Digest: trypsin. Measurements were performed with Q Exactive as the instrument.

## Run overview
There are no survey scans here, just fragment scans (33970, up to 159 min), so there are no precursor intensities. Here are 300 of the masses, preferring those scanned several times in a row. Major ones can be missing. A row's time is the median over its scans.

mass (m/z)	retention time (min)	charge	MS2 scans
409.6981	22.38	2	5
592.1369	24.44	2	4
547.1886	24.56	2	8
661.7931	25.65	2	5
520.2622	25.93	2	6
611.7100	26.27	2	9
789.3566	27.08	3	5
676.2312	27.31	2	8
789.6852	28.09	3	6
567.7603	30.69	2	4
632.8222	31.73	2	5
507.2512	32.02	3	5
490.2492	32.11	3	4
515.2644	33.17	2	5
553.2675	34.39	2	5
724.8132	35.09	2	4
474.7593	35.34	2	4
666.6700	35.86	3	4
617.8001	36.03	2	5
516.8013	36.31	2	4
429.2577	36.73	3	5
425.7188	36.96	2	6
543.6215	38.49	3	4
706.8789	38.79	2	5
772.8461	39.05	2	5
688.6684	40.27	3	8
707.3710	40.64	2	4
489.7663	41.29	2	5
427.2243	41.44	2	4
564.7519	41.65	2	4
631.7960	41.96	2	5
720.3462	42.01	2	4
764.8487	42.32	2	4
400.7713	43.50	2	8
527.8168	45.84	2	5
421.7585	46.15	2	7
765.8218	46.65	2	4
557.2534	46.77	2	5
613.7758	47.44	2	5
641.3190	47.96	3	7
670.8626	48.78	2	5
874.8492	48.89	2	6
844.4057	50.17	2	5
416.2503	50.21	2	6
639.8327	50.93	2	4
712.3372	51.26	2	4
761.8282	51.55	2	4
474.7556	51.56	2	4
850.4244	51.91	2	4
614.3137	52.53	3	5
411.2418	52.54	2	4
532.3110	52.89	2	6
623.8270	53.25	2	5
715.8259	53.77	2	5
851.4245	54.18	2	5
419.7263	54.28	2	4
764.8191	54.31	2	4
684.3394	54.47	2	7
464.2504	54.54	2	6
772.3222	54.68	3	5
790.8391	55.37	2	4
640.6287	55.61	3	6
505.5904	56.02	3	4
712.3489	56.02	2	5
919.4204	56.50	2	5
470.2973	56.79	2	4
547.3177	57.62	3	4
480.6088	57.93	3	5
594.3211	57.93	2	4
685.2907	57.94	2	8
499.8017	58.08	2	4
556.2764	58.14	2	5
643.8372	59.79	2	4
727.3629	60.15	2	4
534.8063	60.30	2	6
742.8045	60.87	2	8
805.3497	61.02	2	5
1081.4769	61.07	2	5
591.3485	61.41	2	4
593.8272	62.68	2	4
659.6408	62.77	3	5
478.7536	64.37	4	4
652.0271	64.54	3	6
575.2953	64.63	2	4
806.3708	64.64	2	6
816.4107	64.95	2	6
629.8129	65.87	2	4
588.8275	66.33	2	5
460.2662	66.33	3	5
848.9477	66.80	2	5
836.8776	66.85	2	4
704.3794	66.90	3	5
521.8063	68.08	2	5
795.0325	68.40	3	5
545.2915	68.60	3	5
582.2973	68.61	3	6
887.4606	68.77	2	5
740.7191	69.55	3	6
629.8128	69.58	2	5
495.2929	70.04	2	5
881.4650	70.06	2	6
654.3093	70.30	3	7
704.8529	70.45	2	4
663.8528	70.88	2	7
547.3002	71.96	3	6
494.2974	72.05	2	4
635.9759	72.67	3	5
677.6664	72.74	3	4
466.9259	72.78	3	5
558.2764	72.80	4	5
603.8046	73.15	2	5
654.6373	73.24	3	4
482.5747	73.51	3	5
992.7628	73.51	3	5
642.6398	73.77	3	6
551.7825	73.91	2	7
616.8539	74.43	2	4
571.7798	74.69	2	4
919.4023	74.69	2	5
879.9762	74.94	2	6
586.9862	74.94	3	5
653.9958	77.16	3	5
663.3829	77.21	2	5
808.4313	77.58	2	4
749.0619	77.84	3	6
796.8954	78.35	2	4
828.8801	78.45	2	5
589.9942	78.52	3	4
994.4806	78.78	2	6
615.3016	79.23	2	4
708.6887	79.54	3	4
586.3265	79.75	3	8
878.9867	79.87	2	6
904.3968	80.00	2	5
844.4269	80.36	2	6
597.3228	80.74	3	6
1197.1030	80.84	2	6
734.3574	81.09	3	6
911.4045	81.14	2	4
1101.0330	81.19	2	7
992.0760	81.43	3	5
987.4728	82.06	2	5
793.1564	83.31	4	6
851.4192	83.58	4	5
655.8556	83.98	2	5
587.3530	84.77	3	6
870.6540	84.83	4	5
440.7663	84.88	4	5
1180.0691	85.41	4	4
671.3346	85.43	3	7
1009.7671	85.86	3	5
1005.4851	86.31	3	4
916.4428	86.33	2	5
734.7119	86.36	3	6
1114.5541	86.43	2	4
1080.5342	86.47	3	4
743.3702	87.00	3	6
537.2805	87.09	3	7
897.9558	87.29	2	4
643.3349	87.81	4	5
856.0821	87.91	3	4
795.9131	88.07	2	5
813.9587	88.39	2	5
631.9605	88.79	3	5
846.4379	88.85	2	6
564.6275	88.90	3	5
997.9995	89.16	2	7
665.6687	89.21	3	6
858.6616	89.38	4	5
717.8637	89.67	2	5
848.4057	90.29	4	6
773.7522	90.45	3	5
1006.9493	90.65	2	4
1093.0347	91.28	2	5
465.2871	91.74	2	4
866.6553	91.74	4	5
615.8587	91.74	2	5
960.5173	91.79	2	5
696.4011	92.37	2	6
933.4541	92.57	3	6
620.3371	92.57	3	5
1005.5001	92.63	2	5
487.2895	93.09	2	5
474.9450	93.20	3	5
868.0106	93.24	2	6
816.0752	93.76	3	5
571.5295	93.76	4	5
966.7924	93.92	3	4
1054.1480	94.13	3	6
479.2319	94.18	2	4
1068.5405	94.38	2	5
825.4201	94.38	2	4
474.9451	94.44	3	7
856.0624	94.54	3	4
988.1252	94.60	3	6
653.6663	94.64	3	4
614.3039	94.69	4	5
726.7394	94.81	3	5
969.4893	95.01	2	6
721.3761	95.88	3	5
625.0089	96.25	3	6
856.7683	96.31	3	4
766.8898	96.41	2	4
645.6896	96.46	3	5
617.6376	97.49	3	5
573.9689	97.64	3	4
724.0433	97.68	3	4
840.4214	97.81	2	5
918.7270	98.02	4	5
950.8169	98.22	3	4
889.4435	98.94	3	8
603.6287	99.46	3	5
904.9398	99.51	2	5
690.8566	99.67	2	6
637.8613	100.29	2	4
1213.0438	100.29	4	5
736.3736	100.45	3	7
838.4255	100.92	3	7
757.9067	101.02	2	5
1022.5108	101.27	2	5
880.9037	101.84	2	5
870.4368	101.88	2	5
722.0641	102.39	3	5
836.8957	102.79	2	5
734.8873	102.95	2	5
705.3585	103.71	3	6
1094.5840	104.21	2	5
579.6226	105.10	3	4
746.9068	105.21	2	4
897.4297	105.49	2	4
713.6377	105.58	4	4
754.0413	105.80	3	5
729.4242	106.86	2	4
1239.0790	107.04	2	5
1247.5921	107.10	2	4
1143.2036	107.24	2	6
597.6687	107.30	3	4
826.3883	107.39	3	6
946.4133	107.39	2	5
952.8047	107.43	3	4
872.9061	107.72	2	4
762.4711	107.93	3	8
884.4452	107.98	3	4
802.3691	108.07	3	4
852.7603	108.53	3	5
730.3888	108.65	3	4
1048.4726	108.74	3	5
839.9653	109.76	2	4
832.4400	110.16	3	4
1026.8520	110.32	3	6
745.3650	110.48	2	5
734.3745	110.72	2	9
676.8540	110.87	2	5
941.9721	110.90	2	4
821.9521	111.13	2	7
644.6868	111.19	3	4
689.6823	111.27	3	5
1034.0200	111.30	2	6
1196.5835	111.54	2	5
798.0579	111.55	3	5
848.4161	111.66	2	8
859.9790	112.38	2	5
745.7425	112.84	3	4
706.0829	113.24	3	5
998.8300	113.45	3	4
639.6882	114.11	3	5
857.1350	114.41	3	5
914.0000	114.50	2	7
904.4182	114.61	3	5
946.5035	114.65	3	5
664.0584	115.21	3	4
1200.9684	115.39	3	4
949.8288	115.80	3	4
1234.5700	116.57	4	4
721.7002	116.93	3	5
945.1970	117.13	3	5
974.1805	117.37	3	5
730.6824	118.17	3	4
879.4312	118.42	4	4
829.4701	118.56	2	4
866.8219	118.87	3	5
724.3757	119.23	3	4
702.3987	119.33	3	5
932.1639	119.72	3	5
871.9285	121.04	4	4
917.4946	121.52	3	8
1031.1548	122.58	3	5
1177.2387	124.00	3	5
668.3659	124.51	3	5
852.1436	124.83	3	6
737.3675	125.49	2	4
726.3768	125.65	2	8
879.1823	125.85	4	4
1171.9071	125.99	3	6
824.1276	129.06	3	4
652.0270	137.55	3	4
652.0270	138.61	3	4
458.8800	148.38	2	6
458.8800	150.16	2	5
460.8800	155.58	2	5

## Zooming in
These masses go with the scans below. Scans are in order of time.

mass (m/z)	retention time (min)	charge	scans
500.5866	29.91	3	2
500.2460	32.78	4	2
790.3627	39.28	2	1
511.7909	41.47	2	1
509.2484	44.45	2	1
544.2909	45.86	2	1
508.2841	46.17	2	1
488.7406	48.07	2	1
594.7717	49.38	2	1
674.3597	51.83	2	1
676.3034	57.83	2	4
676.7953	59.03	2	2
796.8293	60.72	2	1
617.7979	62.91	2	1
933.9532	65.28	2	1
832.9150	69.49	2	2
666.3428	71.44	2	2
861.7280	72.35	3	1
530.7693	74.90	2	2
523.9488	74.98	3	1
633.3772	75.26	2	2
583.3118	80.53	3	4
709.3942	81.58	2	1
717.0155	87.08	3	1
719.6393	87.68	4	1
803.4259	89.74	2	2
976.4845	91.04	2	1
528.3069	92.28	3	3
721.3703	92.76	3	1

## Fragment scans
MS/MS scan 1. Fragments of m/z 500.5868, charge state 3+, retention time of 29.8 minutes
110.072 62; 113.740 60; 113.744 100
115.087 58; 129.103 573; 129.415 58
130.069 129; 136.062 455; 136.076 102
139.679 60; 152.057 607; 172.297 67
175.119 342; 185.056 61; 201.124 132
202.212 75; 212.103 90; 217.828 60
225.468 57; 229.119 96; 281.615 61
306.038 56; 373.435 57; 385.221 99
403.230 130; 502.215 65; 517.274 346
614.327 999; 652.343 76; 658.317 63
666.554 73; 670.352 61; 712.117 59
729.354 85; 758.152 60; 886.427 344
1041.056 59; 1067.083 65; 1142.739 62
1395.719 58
Sequence: VERPSTTDPNVER
Assignment confidence: confident
Ion assignments: 175.119 is y(1), 403.230 is y(3), 517.274 is y(4), 614.327 is y(5), 729.354 is y(6), 229.119 is b(2), 385.221 is b(3), 670.352 is b(6), 886.427 is b(8), 652.343 is b(6)-18, 201.124 is a(2), 212.103 is internal PN, 502.215 is internal PSTTD

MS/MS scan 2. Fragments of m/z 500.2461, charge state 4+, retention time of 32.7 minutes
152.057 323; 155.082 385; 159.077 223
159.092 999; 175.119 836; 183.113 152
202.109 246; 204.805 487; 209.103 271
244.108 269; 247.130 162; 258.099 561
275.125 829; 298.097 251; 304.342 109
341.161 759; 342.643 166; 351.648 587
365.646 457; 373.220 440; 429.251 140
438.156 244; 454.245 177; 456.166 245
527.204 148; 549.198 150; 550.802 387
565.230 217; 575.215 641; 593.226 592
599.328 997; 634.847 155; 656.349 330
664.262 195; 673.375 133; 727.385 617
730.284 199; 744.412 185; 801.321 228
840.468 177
Sequence: HHC[+57.0215]GTHAPGWLAGSRPTR
Assignment confidence: confident
Ion assignments: 175.119 is y(1), 373.220 is y(3), 673.375 is y(6), 744.412 is y(7), 429.251 is y(8)^2+, 550.802 is y(10)^2+, 599.328 is y(11)^2+, 634.847 is y(12)^2+, 275.125 is b(2), 593.226 is b(5), 730.284 is b(6), 365.646 is b(6)^2+, 801.321 is b(7), 656.349 is y(6)-17, 727.385 is y(7)-17, 840.468 is y(8)-17, 575.215 is b(5)-18, 247.130 is a(2), 565.230 is a(5), 155.082 is internal PG, 159.077 is internal GT, 209.103 is internal HA, 244.108 is internal GW, 298.097 is internal HC[+57.0215], 341.161 is internal PGW, 454.245 is internal PGWL, 456.166 is internal HC[+57.0215]GT, 159.092 is Imm-W

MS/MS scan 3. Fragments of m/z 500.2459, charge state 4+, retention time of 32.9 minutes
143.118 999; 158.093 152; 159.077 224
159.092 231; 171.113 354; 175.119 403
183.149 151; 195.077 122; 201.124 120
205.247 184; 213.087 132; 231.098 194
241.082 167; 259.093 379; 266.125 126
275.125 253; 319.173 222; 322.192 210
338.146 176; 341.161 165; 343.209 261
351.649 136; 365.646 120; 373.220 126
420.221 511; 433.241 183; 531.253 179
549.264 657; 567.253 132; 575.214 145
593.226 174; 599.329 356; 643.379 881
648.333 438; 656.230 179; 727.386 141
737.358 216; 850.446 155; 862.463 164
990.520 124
The same precursor as scan 2 and at about the same time. Shared peaks include that scan's b(2), b(5), b(6)^2+, y(1), y(3) and y(11)^2+.
Sequence: HHC[+57.0215]GTHAPGWLAGSRPTR
Assignment confidence: fairly confident
Ion assignments: 175.119 is y(1), 373.220 is y(3), 599.329 is y(11)^2+, 275.125 is b(2), 593.226 is b(5), 365.646 is b(6)^2+, 158.093 is y(1)-17, 727.386 is y(7)-17, 575.214 is b(5)-18, 341.161 is internal PGW, 159.092 is Imm-W

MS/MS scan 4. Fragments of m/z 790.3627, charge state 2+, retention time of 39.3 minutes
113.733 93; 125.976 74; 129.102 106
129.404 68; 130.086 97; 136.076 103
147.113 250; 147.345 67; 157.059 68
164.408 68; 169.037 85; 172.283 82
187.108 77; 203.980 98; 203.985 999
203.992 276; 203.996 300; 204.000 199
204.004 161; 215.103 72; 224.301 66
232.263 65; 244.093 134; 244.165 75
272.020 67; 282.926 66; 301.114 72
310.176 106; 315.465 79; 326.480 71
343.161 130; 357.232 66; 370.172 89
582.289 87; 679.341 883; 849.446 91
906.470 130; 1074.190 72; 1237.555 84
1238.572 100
Sequence: VDQGC[+57.0215]NGGLPSNAYK
Assignment confidence: confident
Ion assignments: 147.113 is y(1), 310.176 is y(2), 582.289 is y(5), 679.341 is y(6), 849.446 is y(8), 906.470 is y(9), 1237.555 is y(12), 215.103 is b(2), 343.161 is b(3), 129.102 is y(1)-18, 130.086 is y(1)-17, 187.108 is a(2), 301.114 is internal DQG, 370.172 is internal PSNA, 136.076 is Imm-Y

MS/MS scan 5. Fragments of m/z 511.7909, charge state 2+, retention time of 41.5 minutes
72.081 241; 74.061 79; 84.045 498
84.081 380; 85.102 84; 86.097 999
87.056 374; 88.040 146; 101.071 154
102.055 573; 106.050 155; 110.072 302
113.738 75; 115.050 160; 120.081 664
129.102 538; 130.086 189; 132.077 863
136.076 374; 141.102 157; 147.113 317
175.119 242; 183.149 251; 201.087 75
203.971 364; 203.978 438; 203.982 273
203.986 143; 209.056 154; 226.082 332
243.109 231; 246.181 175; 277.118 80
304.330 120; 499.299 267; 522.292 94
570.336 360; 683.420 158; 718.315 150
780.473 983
Sequence: NQPIAPNLR
Assignment confidence: fairly confident
Ion assignments: 175.119 is y(1), 499.299 is y(4), 570.336 is y(5), 683.420 is y(6), 780.473 is y(7), 243.109 is b(2), 226.082 is b(2)-17, 87.056 is a(1), 84.045 is Imm-Q-17, 86.097 is Imm-L/I, 101.071 is Imm-Q

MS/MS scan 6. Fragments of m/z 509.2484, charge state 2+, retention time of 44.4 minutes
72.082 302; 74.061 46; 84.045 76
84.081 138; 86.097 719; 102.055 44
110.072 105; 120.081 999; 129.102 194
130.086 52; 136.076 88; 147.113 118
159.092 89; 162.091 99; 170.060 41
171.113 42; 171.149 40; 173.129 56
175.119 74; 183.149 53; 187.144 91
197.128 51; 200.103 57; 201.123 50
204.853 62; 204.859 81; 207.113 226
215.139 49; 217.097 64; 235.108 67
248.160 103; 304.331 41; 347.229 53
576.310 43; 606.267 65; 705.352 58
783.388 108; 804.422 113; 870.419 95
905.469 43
Sequence: FSADSYVTK
Assignment confidence: confident
Ion assignments: 147.113 is y(1), 248.160 is y(2), 347.229 is y(3), 783.388 is y(7), 870.419 is y(8), 235.108 is b(2), 129.102 is y(1)-18, 130.086 is y(1)-17, 217.097 is b(2)-18, 207.113 is a(2), 173.129 is internal VT-28, 201.123 is internal VT, 72.082 is Imm-V, 74.061 is Imm-T, 84.081 is Imm-K-17, 120.081 is Imm-F, 136.076 is Imm-Y
Probable second peptide in the scan: ITVENLSSR/2 at m/z 509.78, with 175.119 is y(1), 215.139 is b(2), 576.310 is y(5), 705.352 is y(6), 804.422 is y(7), 905.469 is y(8)

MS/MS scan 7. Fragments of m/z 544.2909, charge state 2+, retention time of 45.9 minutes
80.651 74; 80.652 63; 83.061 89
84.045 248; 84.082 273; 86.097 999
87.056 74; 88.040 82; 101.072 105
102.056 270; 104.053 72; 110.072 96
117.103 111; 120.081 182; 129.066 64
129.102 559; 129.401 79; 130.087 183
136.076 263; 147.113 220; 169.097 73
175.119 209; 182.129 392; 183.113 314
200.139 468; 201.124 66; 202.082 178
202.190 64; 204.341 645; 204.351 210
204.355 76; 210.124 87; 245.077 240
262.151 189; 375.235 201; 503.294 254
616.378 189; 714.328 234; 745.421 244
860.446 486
Sequence: QVDELQISR
Assignment confidence: confident
Ion assignments: 175.119 is y(1), 262.151 is y(2), 375.235 is y(3), 503.294 is y(4), 616.378 is y(5), 745.421 is y(6), 860.446 is y(7), 210.124 is b(2)-18, 101.072 is a(1), 200.139 is a(2), 84.045 is Imm-E-18, 86.097 is Imm-L/I, 88.040 is Imm-D, 102.056 is Imm-E

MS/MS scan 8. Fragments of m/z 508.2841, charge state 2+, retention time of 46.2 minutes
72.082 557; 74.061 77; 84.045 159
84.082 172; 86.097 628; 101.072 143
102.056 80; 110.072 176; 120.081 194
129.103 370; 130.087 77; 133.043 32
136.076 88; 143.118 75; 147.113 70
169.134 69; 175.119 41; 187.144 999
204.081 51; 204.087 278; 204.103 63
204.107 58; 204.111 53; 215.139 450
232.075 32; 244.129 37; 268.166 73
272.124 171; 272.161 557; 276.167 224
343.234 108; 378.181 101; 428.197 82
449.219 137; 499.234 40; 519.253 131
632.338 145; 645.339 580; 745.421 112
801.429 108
Sequence: TLGVPVAC[+57.0215]AK
Assignment confidence: confident
Ion assignments: 147.113 is y(1), 378.181 is y(3), 449.219 is y(4), 645.339 is y(6), 801.429 is y(8), 215.139 is b(2), 272.161 is b(3), 129.103 is y(1)-18, 130.087 is y(1)-17, 74.061 is a(1), 187.144 is a(2), 204.081 is internal AC[+57.0215]-28, 232.075 is internal AC[+57.0215], 268.166 is internal PVA, 428.197 is internal PVAC[+57.0215], 499.234 is internal PVAC[+57.0215]A, 72.082 is Imm-V, 84.082 is Imm-K-17, 86.097 is Imm-L/I, 133.043 is Imm-C(cam)

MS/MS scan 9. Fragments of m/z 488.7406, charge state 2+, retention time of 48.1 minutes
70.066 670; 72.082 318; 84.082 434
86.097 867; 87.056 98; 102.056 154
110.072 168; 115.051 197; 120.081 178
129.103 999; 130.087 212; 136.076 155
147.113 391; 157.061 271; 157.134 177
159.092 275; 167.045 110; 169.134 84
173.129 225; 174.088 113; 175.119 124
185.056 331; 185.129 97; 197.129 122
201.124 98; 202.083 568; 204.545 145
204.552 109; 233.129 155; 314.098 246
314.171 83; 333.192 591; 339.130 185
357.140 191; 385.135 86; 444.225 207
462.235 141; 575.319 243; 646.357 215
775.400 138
Sequence: SNEALEWK
Assignment confidence: confident
Ion assignments: 147.113 is y(1), 333.192 is y(2), 462.235 is y(3), 575.319 is y(4), 646.357 is y(5), 775.400 is y(6), 202.083 is b(2), 129.103 is y(1)-18, 130.087 is y(1)-17, 444.225 is y(3)-18, 185.056 is b(2)-17, 314.098 is b(3)-17, 385.135 is b(4)-17, 174.088 is a(2), 157.134 is internal AL-28, 185.129 is internal AL, 314.171 is internal EAL, 84.082 is Imm-K-17, 86.097 is Imm-L/I, 87.056 is Imm-N, 102.056 is Imm-E, 159.092 is Imm-W

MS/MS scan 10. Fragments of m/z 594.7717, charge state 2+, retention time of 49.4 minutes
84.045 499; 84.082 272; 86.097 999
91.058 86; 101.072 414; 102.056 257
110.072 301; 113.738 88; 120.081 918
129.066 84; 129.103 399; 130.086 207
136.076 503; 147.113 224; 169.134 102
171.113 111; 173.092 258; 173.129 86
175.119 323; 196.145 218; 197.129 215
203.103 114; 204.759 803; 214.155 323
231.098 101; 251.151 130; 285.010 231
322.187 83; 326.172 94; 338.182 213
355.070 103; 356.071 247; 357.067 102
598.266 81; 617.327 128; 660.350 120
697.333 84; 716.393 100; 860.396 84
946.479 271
Sequence: AEQYVMEYR
Assignment confidence: fairly confident
Ion assignments: 175.119 is y(1), 338.182 is y(2), 598.266 is y(4), 697.333 is y(5), 860.396 is y(6), 173.092 is a(2), 84.045 is Imm-E-18, 101.072 is Imm-Q, 102.056 is Imm-E, 136.076 is Imm-Y

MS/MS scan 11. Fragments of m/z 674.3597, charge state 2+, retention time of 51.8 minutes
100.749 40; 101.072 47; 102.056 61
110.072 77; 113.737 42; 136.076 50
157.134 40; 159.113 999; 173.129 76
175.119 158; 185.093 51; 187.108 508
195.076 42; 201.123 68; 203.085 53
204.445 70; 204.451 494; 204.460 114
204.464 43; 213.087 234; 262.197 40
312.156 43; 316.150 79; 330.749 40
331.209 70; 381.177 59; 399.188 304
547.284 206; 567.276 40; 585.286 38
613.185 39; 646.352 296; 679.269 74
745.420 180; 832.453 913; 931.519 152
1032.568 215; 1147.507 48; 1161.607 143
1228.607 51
Sequence: SVETVSVVSEGVR
Assignment confidence: confident
Ion assignments: 175.119 is y(1), 331.209 is y(3), 547.284 is y(5), 646.352 is y(6), 745.420 is y(7), 832.453 is y(8), 931.519 is y(9), 1032.568 is y(10), 1161.607 is y(11), 187.108 is b(2), 316.150 is b(3), 399.188 is b(4)-18, 585.286 is b(6)-18, 159.113 is a(2), 173.129 is internal TV-28, 201.123 is internal TV, 102.056 is Imm-E

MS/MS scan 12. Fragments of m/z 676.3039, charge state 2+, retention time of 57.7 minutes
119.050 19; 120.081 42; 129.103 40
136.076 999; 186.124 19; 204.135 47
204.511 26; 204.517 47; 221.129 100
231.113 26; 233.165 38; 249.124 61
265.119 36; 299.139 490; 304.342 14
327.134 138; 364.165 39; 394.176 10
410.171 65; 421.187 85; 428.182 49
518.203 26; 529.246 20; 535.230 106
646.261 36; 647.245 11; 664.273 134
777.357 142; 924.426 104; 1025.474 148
Sequence: YYTFIENGC[+57.0215]GK
Assignment confidence: confident
Ion assignments: 204.135 is y(2), 364.165 is y(3), 421.187 is y(4), 535.230 is y(5), 664.273 is y(6), 777.357 is y(7), 924.426 is y(8), 1025.474 is y(9), 327.134 is b(2), 428.182 is b(3), 129.103 is y(1)-18, 186.124 is y(2)-18, 518.203 is y(5)-17, 646.261 is y(6)-18, 647.245 is y(6)-17, 410.171 is b(3)-18, 299.139 is a(2), 221.129 is internal TF-28, 231.113 is internal TF-18, 249.124 is internal TF, 265.119 is internal YT, 120.081 is Imm-F, 136.076 is Imm-Y

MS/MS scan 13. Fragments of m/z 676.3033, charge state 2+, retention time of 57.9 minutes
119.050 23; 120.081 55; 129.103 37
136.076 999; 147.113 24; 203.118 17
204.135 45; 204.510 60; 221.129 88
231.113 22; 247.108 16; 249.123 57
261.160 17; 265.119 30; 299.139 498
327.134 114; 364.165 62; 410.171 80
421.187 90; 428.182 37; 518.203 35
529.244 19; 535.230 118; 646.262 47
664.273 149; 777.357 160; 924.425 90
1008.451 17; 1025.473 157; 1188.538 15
The same precursor as scan 12 and at about the same time. Shared peaks include scan 12's y(2), y(3), y(4), y(5), y(6), y(7), y(8) and y(9).
Sequence: YYTFIENGC[+57.0215]GK
Assignment confidence: confident
Ion assignments: 147.113 is y(1), 204.135 is y(2), 364.165 is y(3), 421.187 is y(4), 535.230 is y(5), 664.273 is y(6), 777.357 is y(7), 924.425 is y(8), 1025.473 is y(9), 1188.538 is y(10), 327.134 is b(2), 428.182 is b(3), 129.103 is y(1)-18, 518.203 is y(5)-17, 646.262 is y(6)-18, 1008.451 is y(9)-17, 410.171 is b(3)-18, 299.139 is a(2), 221.129 is internal TF-28, 231.113 is internal TF-18, 247.108 is internal YT-18, 249.123 is internal TF, 261.160 is internal FI, 265.119 is internal YT, 120.081 is Imm-F, 136.076 is Imm-Y

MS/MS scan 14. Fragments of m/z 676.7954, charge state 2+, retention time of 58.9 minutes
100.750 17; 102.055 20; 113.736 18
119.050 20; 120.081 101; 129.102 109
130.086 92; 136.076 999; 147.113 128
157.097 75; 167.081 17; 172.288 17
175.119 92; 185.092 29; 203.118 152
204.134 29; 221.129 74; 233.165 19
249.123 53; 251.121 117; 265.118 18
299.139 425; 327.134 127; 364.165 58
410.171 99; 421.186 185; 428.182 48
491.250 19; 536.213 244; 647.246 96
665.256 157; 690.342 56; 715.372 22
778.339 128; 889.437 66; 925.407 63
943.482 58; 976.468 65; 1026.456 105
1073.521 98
Against scan 12, the neutral mass is about 0.98 Da heavier. The peaks in common include that scan's b(2), b(3), y(2), y(3) and y(4). Shifted by that mass: that scan's y(5) to 536.213, y(6) to 665.256, y(7) to 778.339, y(8) to 925.407, y(9) to 1026.456.
Sequence: YYTFIEN[+0.9840]GC[+57.0215]GK
Assignment confidence: confident
Ion assignments: 147.113 is y(1), 204.134 is y(2), 364.165 is y(3), 421.186 is y(4), 536.213 is y(5), 665.256 is y(6), 778.339 is y(7), 925.407 is y(8), 1026.456 is y(9), 327.134 is b(2), 428.182 is b(3), 129.102 is y(1)-18, 130.086 is y(1)-17, 647.246 is y(6)-18, 410.171 is b(3)-18, 299.139 is a(2), 221.129 is internal TF-28, 249.123 is internal TF, 265.118 is internal YT, 491.250 is internal TFIE, 102.055 is Imm-E, 120.081 is Imm-F, 136.076 is Imm-Y

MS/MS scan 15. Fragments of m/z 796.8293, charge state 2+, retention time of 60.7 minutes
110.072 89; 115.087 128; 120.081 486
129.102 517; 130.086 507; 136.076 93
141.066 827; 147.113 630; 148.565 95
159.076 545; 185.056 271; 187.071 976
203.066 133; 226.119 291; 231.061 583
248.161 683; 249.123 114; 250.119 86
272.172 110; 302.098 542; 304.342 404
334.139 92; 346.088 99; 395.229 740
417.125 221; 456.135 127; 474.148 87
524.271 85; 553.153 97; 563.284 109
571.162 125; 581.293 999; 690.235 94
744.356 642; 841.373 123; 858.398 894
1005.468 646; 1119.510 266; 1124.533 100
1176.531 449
Sequence: ADDDGNFNYGEFTK
Assignment confidence: confident
Ion assignments: 147.113 is y(1), 248.161 is y(2), 395.229 is y(3), 524.271 is y(4), 581.293 is y(5), 744.356 is y(6), 858.398 is y(7), 1005.468 is y(8), 1119.510 is y(9), 1176.531 is y(10), 187.071 is b(2), 302.098 is b(3), 417.125 is b(4), 474.148 is b(5), 129.102 is y(1)-18, 130.086 is y(1)-17, 563.284 is y(5)-18, 841.373 is y(7)-17, 456.135 is b(5)-18, 571.162 is b(6)-17, 159.076 is a(2), 203.066 is internal DD-28, 231.061 is internal DD, 249.123 is internal FT, 334.139 is internal GEF, 346.088 is internal DDD, 120.081 is Imm-F, 136.076 is Imm-Y

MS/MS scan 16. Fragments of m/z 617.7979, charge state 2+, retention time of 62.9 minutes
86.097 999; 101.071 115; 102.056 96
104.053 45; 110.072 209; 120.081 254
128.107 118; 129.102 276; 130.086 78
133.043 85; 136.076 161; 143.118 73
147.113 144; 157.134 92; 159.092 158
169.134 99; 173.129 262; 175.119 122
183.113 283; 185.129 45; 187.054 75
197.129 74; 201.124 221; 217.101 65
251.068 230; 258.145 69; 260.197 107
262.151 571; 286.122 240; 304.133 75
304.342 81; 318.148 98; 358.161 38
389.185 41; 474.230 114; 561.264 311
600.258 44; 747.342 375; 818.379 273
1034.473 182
Sequence: VTCLAWSPDSR
Assignment confidence: confident
Ion assignments: 175.119 is y(1), 262.151 is y(2), 474.230 is y(4), 561.264 is y(5), 747.342 is y(6), 818.379 is y(7), 1034.473 is y(9), 201.124 is b(2), 304.133 is b(3), 183.113 is b(2)-18, 286.122 is b(3)-18, 173.129 is a(2), 157.134 is internal LA-28, 185.129 is internal LA, 217.101 is internal CL, 318.148 is internal TCL, 389.185 is internal TCLA, 86.097 is Imm-L/I, 159.092 is Imm-W

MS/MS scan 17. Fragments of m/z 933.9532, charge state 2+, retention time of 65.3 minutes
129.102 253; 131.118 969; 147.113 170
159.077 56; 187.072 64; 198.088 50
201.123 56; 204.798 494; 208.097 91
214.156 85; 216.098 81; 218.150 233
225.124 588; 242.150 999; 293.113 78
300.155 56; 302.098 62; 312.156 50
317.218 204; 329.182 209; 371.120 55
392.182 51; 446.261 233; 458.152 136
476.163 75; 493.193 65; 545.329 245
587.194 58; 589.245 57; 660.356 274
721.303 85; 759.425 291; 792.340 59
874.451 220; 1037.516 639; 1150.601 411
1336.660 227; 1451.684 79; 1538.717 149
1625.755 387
Sequence: LQSSDGEIYDVDVEVAK
Assignment confidence: confident
Ion assignments: 147.113 is y(1), 218.150 is y(2), 317.218 is y(3), 446.261 is y(4), 545.329 is y(5), 660.356 is y(6), 759.425 is y(7), 874.451 is y(8), 1037.516 is y(9), 1150.601 is y(10), 1336.660 is y(12), 1451.684 is y(13), 1538.717 is y(14), 1625.755 is y(15), 242.150 is b(2), 329.182 is b(3), 129.102 is y(1)-18, 201.123 is y(2)-17, 225.124 is b(2)-17, 312.156 is b(3)-17, 214.156 is a(2), 159.077 is internal GE-28, 187.072 is internal GE, 198.088 is internal QS-18, 216.098 is internal QS, 300.155 is internal GEI, 302.098 is internal DGE, 392.182 is internal IYD, 493.193 is internal YDVD

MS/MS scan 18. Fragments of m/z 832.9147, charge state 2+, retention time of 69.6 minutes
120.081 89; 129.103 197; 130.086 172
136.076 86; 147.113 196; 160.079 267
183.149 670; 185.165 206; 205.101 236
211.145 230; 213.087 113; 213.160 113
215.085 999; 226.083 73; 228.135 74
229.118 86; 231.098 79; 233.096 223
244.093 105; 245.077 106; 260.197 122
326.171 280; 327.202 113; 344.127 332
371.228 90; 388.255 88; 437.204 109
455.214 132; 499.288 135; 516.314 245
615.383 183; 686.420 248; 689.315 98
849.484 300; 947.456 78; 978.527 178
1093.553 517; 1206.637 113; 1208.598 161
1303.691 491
Sequence: MTEPIDEYAVQQLK
Assignment confidence: confident
Ion assignments: 147.113 is y(1), 260.197 is y(2), 388.255 is y(3), 516.314 is y(4), 615.383 is y(5), 686.420 is y(6), 849.484 is y(7), 978.527 is y(8), 1093.553 is y(9), 1206.637 is y(10), 1303.691 is y(11), 233.096 is b(2), 129.103 is y(1)-18, 130.086 is y(1)-17, 371.228 is y(3)-17, 499.288 is y(4)-17, 215.085 is b(2)-18, 344.127 is b(3)-18, 205.101 is a(2), 183.149 is internal PI-28, 211.145 is internal PI, 213.087 is internal TE-18, 228.135 is internal VQ, 229.118 is internal ID, 231.098 is internal TE, 245.077 is internal DE, 326.171 is internal PID, 455.214 is internal EPID, 689.315 is internal PIDEYA, 136.076 is Imm-Y

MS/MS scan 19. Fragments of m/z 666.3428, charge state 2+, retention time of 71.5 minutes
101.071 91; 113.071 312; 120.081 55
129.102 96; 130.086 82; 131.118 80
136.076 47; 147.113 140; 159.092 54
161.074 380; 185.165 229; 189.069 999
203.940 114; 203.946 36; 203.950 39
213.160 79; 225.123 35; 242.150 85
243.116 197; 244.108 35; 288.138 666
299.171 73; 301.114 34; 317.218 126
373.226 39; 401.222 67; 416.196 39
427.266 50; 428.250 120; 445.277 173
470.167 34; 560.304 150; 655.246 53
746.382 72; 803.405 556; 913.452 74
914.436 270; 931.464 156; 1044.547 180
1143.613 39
Sequence: GMVIQGWDQGLK
Assignment confidence: confident
Ion assignments: 147.113 is y(1), 317.218 is y(3), 445.277 is y(4), 560.304 is y(5), 746.382 is y(6), 803.405 is y(7), 931.464 is y(8), 1044.547 is y(9), 1143.613 is y(10), 189.069 is b(2), 288.138 is b(3), 401.222 is b(4), 129.102 is y(1)-18, 130.086 is y(1)-17, 427.266 is y(4)-18, 428.250 is y(4)-17, 913.452 is y(8)-18, 914.436 is y(8)-17, 161.074 is a(2), 373.226 is a(4), 185.165 is internal VI-28, 213.160 is internal VI, 242.150 is internal IQ, 244.108 is internal GW, 299.171 is internal IQG, 301.114 is internal DQG, 101.071 is Imm-Q, 159.092 is Imm-W

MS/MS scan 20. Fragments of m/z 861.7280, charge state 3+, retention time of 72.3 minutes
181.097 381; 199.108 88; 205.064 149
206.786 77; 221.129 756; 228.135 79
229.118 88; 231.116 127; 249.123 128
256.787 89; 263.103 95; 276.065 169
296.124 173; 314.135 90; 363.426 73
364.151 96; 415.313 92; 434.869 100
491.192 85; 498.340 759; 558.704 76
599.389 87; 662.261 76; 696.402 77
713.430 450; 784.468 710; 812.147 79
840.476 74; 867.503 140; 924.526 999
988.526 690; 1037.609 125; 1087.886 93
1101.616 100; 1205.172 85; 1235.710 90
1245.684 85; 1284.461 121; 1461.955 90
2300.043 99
Sequence: TFDGSC[+57.0215]NNLC[+57.0215]DPTLGM[+15.9949]ANTPLIR
Assignment confidence: fairly confident
Ion assignments: 498.340 is y(4), 599.389 is y(5), 713.430 is y(6), 784.468 is y(7), 988.526 is y(9), 1101.616 is y(10), 249.123 is b(2), 364.151 is b(3), 1284.461 is b(11), 696.402 is y(6)-17, 867.503 is y(8)-64, 924.526 is y(9)-64, 1037.609 is y(10)-64, 1235.710 is y(12)-64, 231.116 is b(2)-18, 221.129 is a(2), 181.097 is internal PT-18, 199.108 is internal PT, 205.064 is internal GM[+15.9949], 228.135 is internal NL, 263.103 is internal FD, 276.065 is internal C[+57.0215]D, 296.124 is internal DPT-18, 314.135 is internal DPT

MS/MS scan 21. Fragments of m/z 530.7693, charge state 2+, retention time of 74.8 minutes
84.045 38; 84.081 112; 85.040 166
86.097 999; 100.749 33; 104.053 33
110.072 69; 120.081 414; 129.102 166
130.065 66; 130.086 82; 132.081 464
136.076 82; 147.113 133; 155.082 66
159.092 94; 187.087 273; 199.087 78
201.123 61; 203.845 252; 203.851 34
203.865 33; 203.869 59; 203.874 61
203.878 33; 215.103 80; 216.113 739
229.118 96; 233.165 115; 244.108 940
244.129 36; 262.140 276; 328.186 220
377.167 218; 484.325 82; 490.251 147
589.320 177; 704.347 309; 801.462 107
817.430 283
Sequence: GWIDVIDDK
Assignment confidence: confident
Ion assignments: 147.113 is y(1), 262.140 is y(2), 377.167 is y(3), 490.251 is y(4), 589.320 is y(5), 704.347 is y(6), 817.430 is y(7), 244.108 is b(2), 129.102 is y(1)-18, 130.086 is y(1)-17, 244.129 is y(2)-18, 216.113 is a(2), 201.123 is internal ID-28, 215.103 is internal DV, 229.118 is internal ID, 328.186 is internal IDV, 84.081 is Imm-K-17, 86.097 is Imm-L/I, 159.092 is Imm-W

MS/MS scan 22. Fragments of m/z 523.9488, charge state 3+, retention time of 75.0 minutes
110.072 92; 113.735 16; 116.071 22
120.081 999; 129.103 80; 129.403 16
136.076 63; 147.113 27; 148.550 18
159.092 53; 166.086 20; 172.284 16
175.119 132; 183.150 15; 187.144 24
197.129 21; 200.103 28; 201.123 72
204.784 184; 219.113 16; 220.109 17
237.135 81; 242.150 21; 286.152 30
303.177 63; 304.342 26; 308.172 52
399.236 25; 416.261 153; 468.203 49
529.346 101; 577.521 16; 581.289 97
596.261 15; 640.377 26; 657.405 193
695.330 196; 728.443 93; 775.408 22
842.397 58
Sequence: VHACGLNFAQIIQR
Assignment confidence: confident
Ion assignments: 175.119 is y(1), 303.177 is y(2), 416.261 is y(3), 529.346 is y(4), 657.405 is y(5), 728.443 is y(6), 237.135 is b(2), 308.172 is b(3), 468.203 is b(5), 581.289 is b(6), 695.330 is b(7), 842.397 is b(8), 286.152 is y(2)-17, 399.236 is y(3)-17, 640.377 is y(5)-17, 200.103 is internal AQ, 219.113 is internal FA, 242.150 is internal QI, 110.072 is Imm-H, 120.081 is Imm-F

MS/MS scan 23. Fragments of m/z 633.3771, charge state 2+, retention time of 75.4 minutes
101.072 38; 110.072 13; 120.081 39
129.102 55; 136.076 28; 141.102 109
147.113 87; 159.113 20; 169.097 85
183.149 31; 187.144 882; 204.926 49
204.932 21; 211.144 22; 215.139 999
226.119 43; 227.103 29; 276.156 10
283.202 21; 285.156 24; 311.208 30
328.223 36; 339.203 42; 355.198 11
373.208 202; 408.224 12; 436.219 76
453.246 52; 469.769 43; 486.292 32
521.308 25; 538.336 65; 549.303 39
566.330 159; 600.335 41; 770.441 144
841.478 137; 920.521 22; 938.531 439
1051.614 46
Sequence: TLLPAGLNLPEK
Assignment confidence: confident
Ion assignments: 147.113 is y(1), 276.156 is y(2), 373.208 is y(3), 486.292 is y(4), 600.335 is y(5), 770.441 is y(7), 841.478 is y(8), 938.531 is y(9), 469.769 is y(9)^2+, 1051.614 is y(10), 215.139 is b(2), 328.223 is b(3), 129.102 is y(1)-18, 355.198 is y(3)-18, 920.521 is y(9)-18, 187.144 is a(2), 141.102 is internal PA-28, 169.097 is internal PA, 183.149 is internal LP-28, 211.144 is internal LP, 226.119 is internal PAG, 227.103 is internal PE, 285.156 is internal GLN, 339.203 is internal LPAG, 453.246 is internal PAGLN, 566.330 is internal PAGLNL

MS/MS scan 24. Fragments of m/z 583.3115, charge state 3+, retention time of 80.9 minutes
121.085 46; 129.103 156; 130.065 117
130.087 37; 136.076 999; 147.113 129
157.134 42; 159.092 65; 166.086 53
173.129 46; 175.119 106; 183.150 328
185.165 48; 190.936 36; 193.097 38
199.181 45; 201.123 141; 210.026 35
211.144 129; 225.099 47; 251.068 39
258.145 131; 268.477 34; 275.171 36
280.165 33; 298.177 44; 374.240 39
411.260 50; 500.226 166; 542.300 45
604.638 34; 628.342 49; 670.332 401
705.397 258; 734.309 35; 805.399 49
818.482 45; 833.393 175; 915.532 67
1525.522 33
Sequence: HSQFIGYPISLMVQK
Assignment confidence: confident
Ion assignments: 147.113 is y(1), 275.171 is y(2), 374.240 is y(3), 705.397 is y(6), 818.482 is y(7), 915.532 is y(8), 225.099 is b(2), 500.226 is b(4), 670.332 is b(6), 833.393 is b(7), 129.103 is y(1)-18, 130.087 is y(1)-17, 258.145 is y(2)-17, 805.399 is a(7), 173.129 is internal IS-28, 183.150 is internal PI-28, 201.123 is internal IS, 211.144 is internal PI, 280.165 is internal PIS-18, 298.177 is internal PIS, 411.260 is internal PISL, 542.300 is internal PISLM, 136.076 is Imm-Y

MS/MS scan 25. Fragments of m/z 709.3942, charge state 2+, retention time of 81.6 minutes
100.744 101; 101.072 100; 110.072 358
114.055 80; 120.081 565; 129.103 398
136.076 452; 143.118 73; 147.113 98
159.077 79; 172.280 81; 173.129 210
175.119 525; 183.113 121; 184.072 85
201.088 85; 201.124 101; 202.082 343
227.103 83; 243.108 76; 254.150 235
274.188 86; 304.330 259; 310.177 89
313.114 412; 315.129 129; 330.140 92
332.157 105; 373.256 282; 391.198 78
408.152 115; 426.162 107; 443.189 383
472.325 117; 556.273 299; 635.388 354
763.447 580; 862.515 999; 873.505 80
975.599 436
Sequence: not identified

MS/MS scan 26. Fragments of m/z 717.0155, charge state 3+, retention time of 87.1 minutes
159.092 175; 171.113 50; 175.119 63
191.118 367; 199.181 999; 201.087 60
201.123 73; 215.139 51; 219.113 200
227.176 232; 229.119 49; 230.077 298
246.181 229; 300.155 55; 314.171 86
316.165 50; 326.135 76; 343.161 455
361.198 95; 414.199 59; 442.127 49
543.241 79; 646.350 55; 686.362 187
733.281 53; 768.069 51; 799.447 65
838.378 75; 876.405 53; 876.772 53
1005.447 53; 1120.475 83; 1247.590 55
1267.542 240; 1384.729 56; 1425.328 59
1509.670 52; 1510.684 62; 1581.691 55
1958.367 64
Sequence: ILNDLAEIFDEDDRDEVK
Assignment confidence: fairly confident
Ion assignments: 246.181 is y(2), 646.350 is y(5), 876.405 is y(7), 1005.447 is y(8), 1120.475 is y(9), 1267.542 is y(10), 1509.670 is y(12), 227.176 is b(2), 199.181 is a(2), 300.155 is internal DLA, 314.171 is internal LAE, 343.161 is internal LND, 414.199 is internal NDLA, 1510.684 is y(12) isotope

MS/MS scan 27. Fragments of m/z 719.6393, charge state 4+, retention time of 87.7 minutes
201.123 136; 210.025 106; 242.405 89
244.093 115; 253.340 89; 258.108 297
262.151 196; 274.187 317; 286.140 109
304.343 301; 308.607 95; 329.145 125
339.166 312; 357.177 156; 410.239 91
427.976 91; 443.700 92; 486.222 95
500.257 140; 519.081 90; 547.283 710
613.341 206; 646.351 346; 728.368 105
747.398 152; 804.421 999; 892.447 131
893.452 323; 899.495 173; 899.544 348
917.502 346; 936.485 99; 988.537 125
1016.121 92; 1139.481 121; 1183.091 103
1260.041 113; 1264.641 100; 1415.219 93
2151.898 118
Sequence: IRKPSVFAPSPTSYVQEALGTVGVESR
Assignment confidence: fairly confident
Ion assignments: 262.151 is y(2), 547.283 is y(5), 646.351 is y(6), 747.398 is y(7), 804.421 is y(8), 917.502 is y(9), 988.537 is y(10), 899.544 is b(8), 899.495 is y(9)-18, 201.123 is internal TV, 258.108 is internal QE, 286.140 is internal SPT, 329.145 is internal QEA, 339.166 is internal VQE-18, 357.177 is internal VQE

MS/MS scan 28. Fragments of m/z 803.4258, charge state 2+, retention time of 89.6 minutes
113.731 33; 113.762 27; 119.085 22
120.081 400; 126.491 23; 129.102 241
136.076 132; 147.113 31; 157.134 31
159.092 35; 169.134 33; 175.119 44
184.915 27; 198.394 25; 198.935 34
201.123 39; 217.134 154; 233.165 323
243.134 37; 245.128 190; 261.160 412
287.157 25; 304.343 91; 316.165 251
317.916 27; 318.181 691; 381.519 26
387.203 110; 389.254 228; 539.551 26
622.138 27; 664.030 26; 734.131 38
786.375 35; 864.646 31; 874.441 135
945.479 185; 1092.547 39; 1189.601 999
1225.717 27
Sequence: FLGVPFAAPPTGEFR
Assignment confidence: confident
Ion assignments: 175.119 is y(1), 874.441 is y(8), 945.479 is y(9), 1092.547 is y(10), 1189.601 is y(11), 261.160 is b(2), 318.181 is b(3), 786.375 is y(7)-17, 233.165 is a(2), 217.134 is internal PF-28, 245.128 is internal PF, 316.165 is internal PFA, 387.203 is internal PFAA, 120.081 is Imm-F

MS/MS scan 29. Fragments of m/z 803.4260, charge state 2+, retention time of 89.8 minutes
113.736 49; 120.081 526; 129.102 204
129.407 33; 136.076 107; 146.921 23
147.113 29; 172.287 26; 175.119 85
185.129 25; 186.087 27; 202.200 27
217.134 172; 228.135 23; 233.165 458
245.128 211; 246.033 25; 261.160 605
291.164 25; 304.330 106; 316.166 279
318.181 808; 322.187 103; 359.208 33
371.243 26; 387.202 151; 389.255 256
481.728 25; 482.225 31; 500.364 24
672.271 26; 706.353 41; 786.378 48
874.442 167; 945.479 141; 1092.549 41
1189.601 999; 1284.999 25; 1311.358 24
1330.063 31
The same precursor as scan 28 and at about the same time. Shared peaks include that scan's b(2), b(3), y(1), y(8), y(9), y(10) and y(11).
Sequence: FLGVPFAAPPTGEFR
Assignment confidence: confident
Ion assignments: 175.119 is y(1), 322.187 is y(2), 706.353 is y(6), 874.442 is y(8), 945.479 is y(9), 1092.549 is y(10), 1189.601 is y(11), 261.160 is b(2), 318.181 is b(3), 786.378 is y(7)-17, 233.165 is a(2), 217.134 is internal PF-28, 245.128 is internal PF, 316.166 is internal PFA, 387.202 is internal PFAA, 482.225 is internal PPTGE, 120.081 is Imm-F

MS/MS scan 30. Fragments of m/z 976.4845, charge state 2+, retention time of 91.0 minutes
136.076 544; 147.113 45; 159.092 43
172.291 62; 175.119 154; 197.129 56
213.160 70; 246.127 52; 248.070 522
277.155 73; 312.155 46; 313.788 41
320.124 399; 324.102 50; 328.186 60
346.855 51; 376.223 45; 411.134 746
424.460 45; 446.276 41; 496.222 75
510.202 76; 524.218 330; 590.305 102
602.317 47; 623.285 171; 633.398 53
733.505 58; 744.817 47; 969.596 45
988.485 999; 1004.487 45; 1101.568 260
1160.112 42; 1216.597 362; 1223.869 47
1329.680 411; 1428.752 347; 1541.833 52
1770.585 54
Sequence: SC[+57.0215]YIVIDIPTAEWSAAR
Assignment confidence: confident
Ion assignments: 175.119 is y(1), 590.305 is y(5), 988.485 is y(9), 1101.568 is y(10), 1216.597 is y(11), 1329.680 is y(12), 1428.752 is y(13), 1541.833 is y(14), 248.070 is b(2), 411.134 is b(3), 524.218 is b(4), 623.285 is b(5), 496.222 is a(4), 213.160 is internal IV, 277.155 is internal YI, 324.102 is internal C[+57.0215]Y, 328.186 is internal VID, 376.223 is internal YIV, 136.076 is Imm-Y, 159.092 is Imm-W

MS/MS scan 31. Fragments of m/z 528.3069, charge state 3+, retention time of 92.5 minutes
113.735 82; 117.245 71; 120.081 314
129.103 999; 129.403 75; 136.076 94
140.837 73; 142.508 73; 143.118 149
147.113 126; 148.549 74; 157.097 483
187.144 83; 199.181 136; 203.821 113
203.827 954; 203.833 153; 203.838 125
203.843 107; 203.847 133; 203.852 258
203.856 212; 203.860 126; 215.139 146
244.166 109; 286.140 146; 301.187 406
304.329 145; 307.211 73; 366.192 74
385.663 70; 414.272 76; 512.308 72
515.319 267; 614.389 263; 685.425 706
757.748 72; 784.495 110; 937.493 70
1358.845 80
Sequence: GVEILTDAVAVTLGPK
Assignment confidence: confident
Ion assignments: 147.113 is y(1), 244.166 is y(2), 301.187 is y(3), 414.272 is y(4), 515.319 is y(5), 614.389 is y(6), 685.425 is y(7), 784.495 is y(8), 157.097 is b(2), 286.140 is b(3), 512.308 is b(5), 129.103 is a(2), 187.144 is internal LT-28, 215.139 is internal LT

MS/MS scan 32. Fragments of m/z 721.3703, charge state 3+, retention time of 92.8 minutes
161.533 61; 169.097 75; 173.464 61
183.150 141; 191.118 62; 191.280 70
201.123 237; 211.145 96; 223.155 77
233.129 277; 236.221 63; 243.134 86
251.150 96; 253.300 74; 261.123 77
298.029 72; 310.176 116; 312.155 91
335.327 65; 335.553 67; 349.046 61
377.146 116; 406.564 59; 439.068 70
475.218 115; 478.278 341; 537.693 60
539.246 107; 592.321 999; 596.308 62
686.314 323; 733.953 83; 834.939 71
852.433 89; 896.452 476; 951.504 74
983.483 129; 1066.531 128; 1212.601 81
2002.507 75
Sequence: HINLNPYVDLSPIFNDYK
Assignment confidence: confident
Ion assignments: 310.176 is y(2), 539.246 is y(4), 686.314 is y(5), 896.452 is y(7), 983.483 is y(8), 251.150 is b(2), 478.278 is b(4), 592.321 is b(5), 852.433 is b(7), 951.504 is b(8), 1066.531 is b(9), 261.123 is y(4)-18^2+, 223.155 is a(2), 183.150 is internal PI-28, 201.123 is internal LS, 211.145 is internal PI, 377.146 is internal FND, 475.218 is internal PYVD

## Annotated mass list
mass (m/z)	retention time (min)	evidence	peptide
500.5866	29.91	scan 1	VERPSTTDPNVER
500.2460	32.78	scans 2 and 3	HHC[+57.0215]GTHAPGWLAGSRPTR
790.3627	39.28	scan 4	VDQGC[+57.0215]NGGLPSNAYK
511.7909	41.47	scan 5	NQPIAPNLR
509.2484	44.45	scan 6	FSADSYVTK
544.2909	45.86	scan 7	QVDELQISR
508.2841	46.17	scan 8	TLGVPVAC[+57.0215]AK
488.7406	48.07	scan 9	SNEALEWK
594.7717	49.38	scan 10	AEQYVMEYR
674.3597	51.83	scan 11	SVETVSVVSEGVR
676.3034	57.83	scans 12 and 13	YYTFIENGC[+57.0215]GK
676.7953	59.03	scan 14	YYTFIEN[+0.9840]GC[+57.0215]GK
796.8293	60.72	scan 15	ADDDGNFNYGEFTK
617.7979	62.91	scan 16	VTCLAWSPDSR
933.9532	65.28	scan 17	LQSSDGEIYDVDVEVAK
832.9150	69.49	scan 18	MTEPIDEYAVQQLK
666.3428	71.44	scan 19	GMVIQGWDQGLK
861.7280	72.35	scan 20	TFDGSC[+57.0215]NNLC[+57.0215]DPTLGM[+15.9949]ANTPLIR
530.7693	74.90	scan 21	GWIDVIDDK
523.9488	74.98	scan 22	VHACGLNFAQIIQR
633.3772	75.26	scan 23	TLLPAGLNLPEK
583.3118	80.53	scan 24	HSQFIGYPISLMVQK
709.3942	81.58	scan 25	not assigned
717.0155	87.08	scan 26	ILNDLAEIFDEDDRDEVK
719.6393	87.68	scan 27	IRKPSVFAPSPTSYVQEALGTVGVESR
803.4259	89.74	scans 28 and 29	FLGVPFAAPPTGEFR
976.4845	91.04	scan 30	SC[+57.0215]YIVIDIPTAEWSAAR
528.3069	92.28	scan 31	GVEILTDAVAVTLGPK
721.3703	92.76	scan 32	HINLNPYVDLSPIFNDYK